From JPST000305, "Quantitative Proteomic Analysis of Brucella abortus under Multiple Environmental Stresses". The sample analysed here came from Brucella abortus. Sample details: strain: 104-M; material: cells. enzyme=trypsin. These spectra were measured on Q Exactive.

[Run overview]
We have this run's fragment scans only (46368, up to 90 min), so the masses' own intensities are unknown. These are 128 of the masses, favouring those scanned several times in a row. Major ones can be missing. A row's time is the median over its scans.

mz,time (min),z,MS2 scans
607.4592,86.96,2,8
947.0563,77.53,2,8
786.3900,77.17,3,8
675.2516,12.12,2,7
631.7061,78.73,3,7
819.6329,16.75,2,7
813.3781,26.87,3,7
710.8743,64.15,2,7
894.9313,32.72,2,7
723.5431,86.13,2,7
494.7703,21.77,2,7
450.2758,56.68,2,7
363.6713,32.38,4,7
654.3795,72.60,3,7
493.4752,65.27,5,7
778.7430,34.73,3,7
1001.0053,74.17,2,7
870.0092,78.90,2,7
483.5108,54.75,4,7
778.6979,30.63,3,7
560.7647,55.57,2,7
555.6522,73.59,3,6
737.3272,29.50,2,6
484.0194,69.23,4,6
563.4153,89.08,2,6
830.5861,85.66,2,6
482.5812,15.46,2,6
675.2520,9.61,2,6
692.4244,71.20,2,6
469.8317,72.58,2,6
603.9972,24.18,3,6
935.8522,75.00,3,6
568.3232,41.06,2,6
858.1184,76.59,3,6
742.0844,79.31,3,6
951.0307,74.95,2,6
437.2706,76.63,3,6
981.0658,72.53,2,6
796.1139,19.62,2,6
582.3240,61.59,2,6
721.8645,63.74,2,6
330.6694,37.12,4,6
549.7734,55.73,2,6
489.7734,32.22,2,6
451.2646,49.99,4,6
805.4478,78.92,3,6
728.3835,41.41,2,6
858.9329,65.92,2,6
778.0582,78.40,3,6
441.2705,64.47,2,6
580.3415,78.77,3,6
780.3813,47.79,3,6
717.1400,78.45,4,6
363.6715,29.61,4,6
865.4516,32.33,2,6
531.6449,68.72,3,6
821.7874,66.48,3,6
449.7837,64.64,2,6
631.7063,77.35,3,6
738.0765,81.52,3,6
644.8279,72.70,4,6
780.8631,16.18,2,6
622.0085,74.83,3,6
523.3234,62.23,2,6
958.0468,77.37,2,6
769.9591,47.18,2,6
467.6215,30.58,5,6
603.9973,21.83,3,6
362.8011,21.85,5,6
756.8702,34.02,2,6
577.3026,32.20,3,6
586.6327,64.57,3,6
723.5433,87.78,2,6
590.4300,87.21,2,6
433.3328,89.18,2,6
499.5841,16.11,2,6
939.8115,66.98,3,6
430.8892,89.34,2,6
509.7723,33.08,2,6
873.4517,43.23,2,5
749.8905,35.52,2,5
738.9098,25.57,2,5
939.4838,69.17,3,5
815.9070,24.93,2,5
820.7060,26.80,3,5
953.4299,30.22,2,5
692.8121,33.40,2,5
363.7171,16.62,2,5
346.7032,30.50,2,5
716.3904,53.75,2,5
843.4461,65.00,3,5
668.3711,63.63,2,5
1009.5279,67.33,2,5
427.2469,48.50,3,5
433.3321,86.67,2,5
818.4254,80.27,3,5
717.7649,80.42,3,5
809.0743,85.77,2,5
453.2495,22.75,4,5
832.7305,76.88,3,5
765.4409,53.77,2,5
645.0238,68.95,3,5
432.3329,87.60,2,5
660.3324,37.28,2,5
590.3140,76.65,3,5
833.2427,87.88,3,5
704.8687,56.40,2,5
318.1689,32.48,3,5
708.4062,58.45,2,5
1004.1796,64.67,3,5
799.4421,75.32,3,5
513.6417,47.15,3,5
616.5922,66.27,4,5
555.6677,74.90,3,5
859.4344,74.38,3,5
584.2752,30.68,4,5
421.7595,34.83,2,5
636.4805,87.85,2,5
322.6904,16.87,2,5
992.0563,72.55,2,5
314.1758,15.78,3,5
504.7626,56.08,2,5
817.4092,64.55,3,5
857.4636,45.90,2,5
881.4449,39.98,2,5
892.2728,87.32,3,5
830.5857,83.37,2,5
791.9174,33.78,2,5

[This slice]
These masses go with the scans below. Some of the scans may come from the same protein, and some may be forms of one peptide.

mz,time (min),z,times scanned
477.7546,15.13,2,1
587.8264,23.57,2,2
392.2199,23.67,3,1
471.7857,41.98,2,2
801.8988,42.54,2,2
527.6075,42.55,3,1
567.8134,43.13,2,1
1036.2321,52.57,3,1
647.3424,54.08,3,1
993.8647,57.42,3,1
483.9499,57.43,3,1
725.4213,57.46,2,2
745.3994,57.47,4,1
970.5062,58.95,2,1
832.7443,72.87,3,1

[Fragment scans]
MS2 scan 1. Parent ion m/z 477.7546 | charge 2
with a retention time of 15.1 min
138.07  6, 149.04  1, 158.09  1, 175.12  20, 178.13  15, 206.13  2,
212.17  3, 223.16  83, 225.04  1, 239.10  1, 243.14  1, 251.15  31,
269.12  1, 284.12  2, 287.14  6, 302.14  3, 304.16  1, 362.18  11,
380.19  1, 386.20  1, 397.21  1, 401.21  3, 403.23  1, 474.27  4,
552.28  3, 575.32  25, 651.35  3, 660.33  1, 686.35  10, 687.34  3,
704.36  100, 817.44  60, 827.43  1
Assignments: 158.09 = y1-NH3; 175.12 = y1; 223.16 = a2; 243.14 = int IE; 251.15 = b2; 284.12 = int ETA-H2O; 287.14 = y2-NH3; 302.14 = int ETA; 304.16 = y2; 362.18 = b3-H2O; 380.19 = b3; 386.20 = y3-NH3; 401.21 = int ETAV; 403.23 = y3; 474.27 = y4; 552.28 = b5; 575.32 = y5; 651.35 = b6; 686.35 = y6-H2O; 687.34 = y6-NH3; 704.36 = y6; 817.44 = y7
Assignment: HIETAVER, very high

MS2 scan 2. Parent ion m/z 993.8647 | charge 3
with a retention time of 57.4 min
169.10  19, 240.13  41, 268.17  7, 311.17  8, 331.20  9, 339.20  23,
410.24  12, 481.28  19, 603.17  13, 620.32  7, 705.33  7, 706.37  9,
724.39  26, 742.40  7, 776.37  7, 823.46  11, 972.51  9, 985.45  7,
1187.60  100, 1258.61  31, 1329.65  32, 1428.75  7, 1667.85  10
Assignments: 169.10 = int PA; 240.13 = int APA; 268.17 = int PAV; 311.17 = int APAA; 331.20 = y3; 339.20 = int PAVA; 410.24 = b4-H2O; 481.28 = b5-H2O; 705.33 = y7; 724.39 = b8-H2O; 742.40 = b8; 776.37 = y8; 823.46 = b9-H2O; 972.51 = b10; 1187.60 = y13; 1258.61 = y14; 1329.65 = y15; 1428.75 = y16; 1667.85 = y19
Assignment: VTVQAAATVMPAVAPAAVAAPAAATASASEPSK with an M+2 precursor, high

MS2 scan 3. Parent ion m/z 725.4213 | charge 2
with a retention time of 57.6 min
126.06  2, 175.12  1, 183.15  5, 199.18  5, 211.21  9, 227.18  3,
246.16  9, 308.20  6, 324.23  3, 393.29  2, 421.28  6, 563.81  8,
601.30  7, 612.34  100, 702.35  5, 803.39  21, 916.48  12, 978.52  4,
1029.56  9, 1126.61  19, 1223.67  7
Assignments: 175.12 = y1; 199.18 = a2; 227.18 = b2; 246.16 = y2; 308.20 = int LPP; 324.23 = b3; 393.29 = a4; 421.28 = b4; 563.81 = y10^2; 601.30 = y5; 612.34 = y11^2; 702.35 = y6; 803.39 = y7; 916.48 = y8; 1029.56 = y9; 1126.61 = y10; 1223.67 = y11
Assignment: LLPPLITTPEEAR, very high

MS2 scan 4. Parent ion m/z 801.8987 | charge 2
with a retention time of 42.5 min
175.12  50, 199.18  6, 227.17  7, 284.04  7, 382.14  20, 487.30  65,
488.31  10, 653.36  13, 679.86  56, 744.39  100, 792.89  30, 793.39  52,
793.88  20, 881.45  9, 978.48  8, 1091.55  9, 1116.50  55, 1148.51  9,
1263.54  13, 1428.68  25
Assignments: 175.12 = y1; 199.18 = int IL-CO; 227.17 = int IL; 382.14 = b3; 487.30 = y4; 679.86 = y13^2; 744.39 = y14^2; 792.89 = parent-H2O^2; 793.39 = parent-NH3^2; 1091.55 = y11-NH3; 1116.50 = b11; 1428.68 = b14
Assignment: DEHILSVGAGDNVVR + a sodium ion in place of a proton (+21.982 Da) (site open), low

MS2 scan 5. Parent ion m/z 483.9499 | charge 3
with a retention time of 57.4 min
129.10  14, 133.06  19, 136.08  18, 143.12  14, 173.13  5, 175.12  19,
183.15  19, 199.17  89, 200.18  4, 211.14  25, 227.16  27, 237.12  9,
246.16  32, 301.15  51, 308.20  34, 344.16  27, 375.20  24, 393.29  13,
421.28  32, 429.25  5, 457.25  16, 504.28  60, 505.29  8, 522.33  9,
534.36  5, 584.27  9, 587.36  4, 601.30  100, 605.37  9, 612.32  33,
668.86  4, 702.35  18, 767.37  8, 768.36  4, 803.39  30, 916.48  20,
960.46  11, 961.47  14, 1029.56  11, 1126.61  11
Same neutral mass as scan 3, in a different charge state and at about the same time. Shared peaks include scan 3's y1, y2, y5, y6, y7, y8, y9 and y10.
Assignments: 175.12 = y1; 183.15 = int LP-CO; 211.14 = int LP; 246.16 = y2; 301.15 = y5^2; 308.20 = int LPP; 375.20 = y3; 393.29 = a4; 421.28 = b4; 522.33 = int PPLIT; 534.36 = b5; 584.27 = y5-NH3; 601.30 = y5; 702.35 = y6; 803.39 = y7; 916.48 = y8; 1029.56 = y9; 1126.61 = y10
Assignment: LLPPLITTPEEAR, very high

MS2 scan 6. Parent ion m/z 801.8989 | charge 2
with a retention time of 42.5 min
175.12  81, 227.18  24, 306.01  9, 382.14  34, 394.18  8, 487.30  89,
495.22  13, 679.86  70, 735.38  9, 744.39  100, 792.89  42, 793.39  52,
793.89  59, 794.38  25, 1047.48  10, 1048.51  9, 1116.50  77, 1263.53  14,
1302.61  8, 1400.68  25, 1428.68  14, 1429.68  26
Assignments: 175.12 = y1; 227.18 = int IL; 382.14 = b3; 487.30 = y4; 495.22 = b4; 679.86 = y13^2; 735.38 = y14-H2O^2; 744.39 = y14^2; 792.89 = parent-H2O^2; 793.39 = parent-NH3^2; 793.89 = parent-NH3^2 M+1; 1116.50 = b11; 1400.68 = a14; 1428.68 = b14
Assignment: DEHILSVGAGDNVVR with a sodium ion in place of a proton (+21.982 Da) (unlocalised), low

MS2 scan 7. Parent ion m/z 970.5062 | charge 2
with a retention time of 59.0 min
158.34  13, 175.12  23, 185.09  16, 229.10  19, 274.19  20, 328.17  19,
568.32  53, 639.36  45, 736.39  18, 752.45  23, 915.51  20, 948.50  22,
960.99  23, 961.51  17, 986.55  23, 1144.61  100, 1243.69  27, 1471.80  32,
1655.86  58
Assignments: 175.12 = y1; 185.09 = int PS; 229.10 = int PM; 328.17 = int PMV; 568.32 = y6; 639.36 = y7; 736.39 = y15^2; 752.45 = y8; 915.51 = y9; 961.51 = parent-H2O^2; 986.55 = y10; 1144.61 = y12; 1243.69 = y13; 1471.80 = y15; 1655.86 = y17
Assignment: NAVPSPMVGTAYLAPAPGAR, very high

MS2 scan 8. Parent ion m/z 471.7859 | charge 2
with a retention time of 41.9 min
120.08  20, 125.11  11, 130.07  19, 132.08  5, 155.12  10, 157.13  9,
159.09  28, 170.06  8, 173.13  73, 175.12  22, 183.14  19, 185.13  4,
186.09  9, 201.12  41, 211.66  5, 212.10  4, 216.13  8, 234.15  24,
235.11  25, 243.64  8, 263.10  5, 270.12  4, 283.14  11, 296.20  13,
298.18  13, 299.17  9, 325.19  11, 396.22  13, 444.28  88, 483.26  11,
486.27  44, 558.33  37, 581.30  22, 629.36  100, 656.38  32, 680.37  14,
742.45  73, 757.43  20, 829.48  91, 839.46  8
Assignments: 157.13 = int IA-CO; 173.13 = a2; 185.13 = int IA; 186.09 = int AN; 201.12 = b2; 212.10 = int NP; 216.13 = y2-H2O; 234.15 = y2; 283.14 = int ANP; 296.20 = b3-H2O; 298.18 = int PIS; 299.17 = int IAN; 325.19 = int NPI; 396.22 = int IANP; 444.28 = y4; 558.33 = y5; 629.36 = y6; 742.45 = y7; 829.48 = y8
Assignment: LSIANPISK, very high

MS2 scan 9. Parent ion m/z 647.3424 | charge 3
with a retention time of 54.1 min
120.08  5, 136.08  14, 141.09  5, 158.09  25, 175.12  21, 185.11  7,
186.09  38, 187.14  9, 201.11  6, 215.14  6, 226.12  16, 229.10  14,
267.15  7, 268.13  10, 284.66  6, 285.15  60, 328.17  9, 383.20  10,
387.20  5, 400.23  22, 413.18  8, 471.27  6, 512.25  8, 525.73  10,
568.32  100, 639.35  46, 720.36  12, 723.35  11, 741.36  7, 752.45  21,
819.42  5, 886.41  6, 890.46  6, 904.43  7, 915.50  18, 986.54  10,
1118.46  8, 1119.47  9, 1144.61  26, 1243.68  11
Same neutral mass as scan 7, at another charge, but 5 min earlier. Recurring here: scan 7's y1, y6, y7, y8, y9, y10, y12 and y13.
Assignments: 136.08 = imm Y; 158.09 = a2; 175.12 = y1; 186.09 = b2; 201.11 = int PM-CO; 226.12 = int APG; 229.10 = int PM; 267.15 = b3-H2O; 268.13 = b3-NH3; 284.66 = y6^2; 285.15 = b3; 328.17 = int PMV; 383.20 = y4-NH3; 400.23 = y4; 413.18 = int PSPM; 471.27 = y5; 512.25 = int PSPMV; 568.32 = y6; 639.35 = y7; 752.45 = y8; 819.42 = y17-H2O^2; 915.50 = y9; 986.54 = y10; 1144.61 = y12; 1243.68 = y13
Assignment: NAVPSPMVGTAYLAPAPGAR, very high

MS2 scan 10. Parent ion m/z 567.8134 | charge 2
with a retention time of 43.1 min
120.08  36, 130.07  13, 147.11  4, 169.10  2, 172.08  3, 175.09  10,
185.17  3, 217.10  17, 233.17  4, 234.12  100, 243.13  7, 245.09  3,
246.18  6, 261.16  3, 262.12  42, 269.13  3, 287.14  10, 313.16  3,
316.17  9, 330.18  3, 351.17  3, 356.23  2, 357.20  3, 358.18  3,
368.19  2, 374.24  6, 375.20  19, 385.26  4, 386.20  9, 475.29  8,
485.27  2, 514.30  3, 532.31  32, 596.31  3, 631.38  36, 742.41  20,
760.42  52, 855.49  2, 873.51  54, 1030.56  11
Assignments: 120.08 = imm F; 147.11 = y1; 233.17 = int FI-CO; 234.12 = a2; 243.13 = int IE; 245.09 = b2-NH3; 246.18 = y2; 261.16 = int FI; 262.12 = b2; 269.13 = int GTQ-H2O; 287.14 = int GTQ; 356.23 = y3-H2O; 358.18 = b3-NH3; 374.24 = y3; 375.20 = b3; 386.20 = int VGTQ; 475.29 = y4; 514.30 = y5-H2O; 532.31 = y5; 631.38 = y6; 742.41 = y7-H2O; 760.42 = y7; 855.49 = y8-H2O; 873.51 = y8
Assignment: NFIEVGTQVK, very high

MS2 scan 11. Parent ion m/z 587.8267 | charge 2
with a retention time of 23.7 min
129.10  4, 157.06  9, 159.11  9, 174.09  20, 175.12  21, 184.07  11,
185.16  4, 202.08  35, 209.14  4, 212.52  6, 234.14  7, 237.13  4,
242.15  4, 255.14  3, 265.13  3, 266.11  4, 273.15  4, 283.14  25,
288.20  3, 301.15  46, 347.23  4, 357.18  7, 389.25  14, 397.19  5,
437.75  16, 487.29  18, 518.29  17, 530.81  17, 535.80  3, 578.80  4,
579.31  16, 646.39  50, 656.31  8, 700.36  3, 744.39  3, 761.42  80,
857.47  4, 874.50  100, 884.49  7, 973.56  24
Assignments: 174.09 = a2; 175.12 = y1; 184.07 = b2-H2O; 202.08 = b2; 273.15 = a3; 283.14 = b3-H2O; 288.20 = y2; 301.15 = b3; 389.25 = y3; 437.75 = y7^2; 487.29 = y8^2; 518.29 = y4; 530.81 = y9^2; 579.31 = parent-NH3^2; 646.39 = y5; 744.39 = y6-NH3; 761.42 = y6; 857.47 = y7-NH3; 874.50 = y7; 973.56 = y8
Assignment: NSVIDKETIR, very high

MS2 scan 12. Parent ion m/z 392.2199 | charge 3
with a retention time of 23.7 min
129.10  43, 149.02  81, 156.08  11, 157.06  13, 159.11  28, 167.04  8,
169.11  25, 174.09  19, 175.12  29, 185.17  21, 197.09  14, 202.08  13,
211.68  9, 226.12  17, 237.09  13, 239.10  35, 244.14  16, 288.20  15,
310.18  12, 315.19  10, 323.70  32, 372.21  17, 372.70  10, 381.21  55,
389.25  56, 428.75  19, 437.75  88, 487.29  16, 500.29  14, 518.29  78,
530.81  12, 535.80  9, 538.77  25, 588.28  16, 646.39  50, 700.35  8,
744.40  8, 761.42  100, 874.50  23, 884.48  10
Same neutral mass as scan 11, in a different charge state and at about the same time. Shared peaks include scan 11's y3, y4, y5, y6, y7, y7^2, y8^2 and y9^2.
Assignments: 174.09 = a2; 175.12 = y1; 202.08 = b2; 288.20 = y2; 315.19 = y5-NH3^2; 323.70 = y5^2; 372.21 = y6-H2O^2; 381.21 = y6^2; 389.25 = y3; 428.75 = y7-H2O^2; 437.75 = y7^2; 487.29 = y8^2; 500.29 = y4-H2O; 518.29 = y4; 530.81 = y9^2; 646.39 = y5; 761.42 = y6; 874.50 = y7
Assignment: NSVIDKETIR, very high

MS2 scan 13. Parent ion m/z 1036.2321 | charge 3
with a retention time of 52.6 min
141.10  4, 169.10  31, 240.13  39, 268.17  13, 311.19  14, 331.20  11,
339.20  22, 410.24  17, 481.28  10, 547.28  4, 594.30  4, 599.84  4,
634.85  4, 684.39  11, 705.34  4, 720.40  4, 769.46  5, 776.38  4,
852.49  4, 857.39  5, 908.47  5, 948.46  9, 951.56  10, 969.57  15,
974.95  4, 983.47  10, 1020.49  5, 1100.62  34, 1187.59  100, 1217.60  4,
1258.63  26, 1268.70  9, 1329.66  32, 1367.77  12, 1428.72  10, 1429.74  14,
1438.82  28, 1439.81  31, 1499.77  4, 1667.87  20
Assignments: 141.10 = int PA-CO; 169.10 = int PA; 240.13 = int APA; 268.17 = int PAV; 331.20 = y3; 339.20 = int PAVA; 410.24 = int PAAVA; 481.28 = int PAAVAA; 547.28 = y5; 594.30 = y13^2; 634.85 = b13^2; 684.39 = b14^2; 705.34 = y7; 769.46 = b8; 776.38 = y8; 852.49 = b9-H2O; 948.46 = y10; 951.56 = b10-H2O; 969.57 = b10; 1100.62 = b11; 1187.59 = y13; 1258.63 = y14; 1268.70 = b13; 1329.66 = y15; 1367.77 = b14; 1428.72 = y16; 1438.82 = b15; 1439.81 = b15 M+1; 1499.77 = y17; 1667.87 = y19
Assignment: KVTVQAAATVMPAVAPAAVAAPAAATASASEPSK with an M+1 precursor, high

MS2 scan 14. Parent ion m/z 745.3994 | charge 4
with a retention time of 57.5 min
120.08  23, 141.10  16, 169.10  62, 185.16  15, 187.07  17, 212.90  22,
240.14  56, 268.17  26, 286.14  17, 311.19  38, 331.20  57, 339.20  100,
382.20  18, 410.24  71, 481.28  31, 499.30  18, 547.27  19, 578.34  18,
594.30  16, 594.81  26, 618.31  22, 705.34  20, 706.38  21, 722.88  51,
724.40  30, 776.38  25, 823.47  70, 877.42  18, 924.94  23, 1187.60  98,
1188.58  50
Assignments: 141.10 = int PA-CO; 169.10 = int PA; 240.14 = int APA; 268.17 = int PAV; 331.20 = y3; 339.20 = int PAVA; 410.24 = b4-H2O; 481.28 = b5-H2O; 499.30 = b5; 547.27 = y5; 594.30 = y13^2; 618.31 = y6; 705.34 = y7; 724.40 = b8-H2O; 776.38 = y8; 823.47 = b9-H2O; 877.42 = y9; 1187.60 = y13
Assignment: VTVQAAATVMPAVAPAAVAAPAAATASASEPSK with an M+1 precursor, high

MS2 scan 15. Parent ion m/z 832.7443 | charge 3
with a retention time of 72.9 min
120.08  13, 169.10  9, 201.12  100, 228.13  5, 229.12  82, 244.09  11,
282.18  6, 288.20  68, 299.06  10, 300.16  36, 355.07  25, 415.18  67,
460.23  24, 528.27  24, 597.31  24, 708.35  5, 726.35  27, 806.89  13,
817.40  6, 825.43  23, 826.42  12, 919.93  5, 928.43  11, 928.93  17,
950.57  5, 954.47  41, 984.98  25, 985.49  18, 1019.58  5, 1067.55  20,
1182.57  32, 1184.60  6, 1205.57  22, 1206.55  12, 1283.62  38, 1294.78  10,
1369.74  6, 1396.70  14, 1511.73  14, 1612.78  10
Assignments: 201.12 = a2; 228.13 = int LN; 229.12 = b2; 244.09 = int NE; 288.20 = y2; 300.16 = b3; 415.18 = b4; 528.27 = b5; 597.31 = y5; 708.35 = y6-H2O; 726.35 = y6; 806.89 = y14^2; 825.43 = y7; 919.93 = y16-NH3^2; 928.43 = y16^2; 928.93 = y16^2 M+1; 954.47 = y8; 984.98 = y17^2; 985.49 = b9; 1067.55 = y9; 1182.57 = y10; 1283.62 = y11; 1396.70 = y12; 1511.73 = y13; 1612.78 = y14
Assignment: DLADILNETDLTDIEVEHGDLR, very high

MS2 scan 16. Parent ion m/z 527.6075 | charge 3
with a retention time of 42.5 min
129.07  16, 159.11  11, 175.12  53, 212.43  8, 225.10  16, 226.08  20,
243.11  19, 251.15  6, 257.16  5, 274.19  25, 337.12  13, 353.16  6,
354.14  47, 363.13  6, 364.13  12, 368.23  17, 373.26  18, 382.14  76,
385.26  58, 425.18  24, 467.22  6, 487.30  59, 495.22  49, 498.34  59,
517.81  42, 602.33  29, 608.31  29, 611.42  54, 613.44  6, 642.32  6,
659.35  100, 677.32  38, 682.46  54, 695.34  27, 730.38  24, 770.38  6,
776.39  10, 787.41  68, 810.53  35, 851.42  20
Assignments: 129.07 = int GA; 175.12 = y1; 251.15 = int HI; 257.16 = y2-NH3; 274.19 = y2; 354.14 = a3; 364.13 = b3-H2O; 373.26 = y3; 382.14 = b3; 467.22 = a4; 487.30 = y4; 495.22 = b4; 602.33 = y5; 608.31 = b5; 642.32 = y6-NH3; 659.35 = y6; 677.32 = b6-H2O; 695.34 = b6; 730.38 = y7; 770.38 = y8-NH3; 776.39 = b7-H2O; 787.41 = y8; 851.42 = b8
Assignment: DEHILSVGAGDNVVR, very high
Further peaks fit a co-eluting peptide: QNQAILPLR/2 at m/z 526.82, with 243.11 = b2; 385.26 = y3; 498.34 = y4; 611.42 = y5; 682.46 = y6

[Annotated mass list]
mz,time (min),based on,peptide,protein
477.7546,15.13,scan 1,HIETAVER,argD
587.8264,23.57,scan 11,NSVIDKETIR,accB
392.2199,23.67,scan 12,NSVIDKETIR,accB
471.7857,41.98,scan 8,LSIANPISK,argD
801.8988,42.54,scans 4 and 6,DEHILSVGAGDNVVR with a sodium ion in place of a proton (+21.982 Da); the site is not settled (only a guess),"argD, if the peptide is right"
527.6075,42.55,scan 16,DEHILSVGAGDNVVR,argD
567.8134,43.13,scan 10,NFIEVGTQVK,accB
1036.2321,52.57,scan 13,KVTVQAAATVMPAVAPAAVAAPAAATASASEPSK with an M+1 precursor,accB
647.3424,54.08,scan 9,NAVPSPMVGTAYLAPAPGAR,accB
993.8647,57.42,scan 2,VTVQAAATVMPAVAPAAVAAPAAATASASEPSK with an M+2 precursor,accB
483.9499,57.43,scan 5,LLPPLITTPEEAR,argD
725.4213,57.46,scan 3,LLPPLITTPEEAR,argD
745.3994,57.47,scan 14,VTVQAAATVMPAVAPAAVAAPAAATASASEPSK with an M+1 precursor,accB
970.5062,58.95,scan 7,NAVPSPMVGTAYLAPAPGAR,accB
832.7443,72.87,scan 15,DLADILNETDLTDIEVEHGDLR,accB

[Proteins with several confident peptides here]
- Scans 1, 3, 5, 8 and 16: 4 peptides of Acetylornithine aminotransferase (argD, Q57F57). These scans cover residues 353-380 and 385-401 of its 403 residues. Scans 4 and 6 may belong here too.
- Scans 2, 7, 9, 10, 11, 12, 13, 14 and 15: 6 peptides of Biotin carboxyl carrier protein of acetyl-CoA carboxylase (accB, Q57DK2). These scans cover residues 5-36, 42-75 and 81-110 of its 156 residues.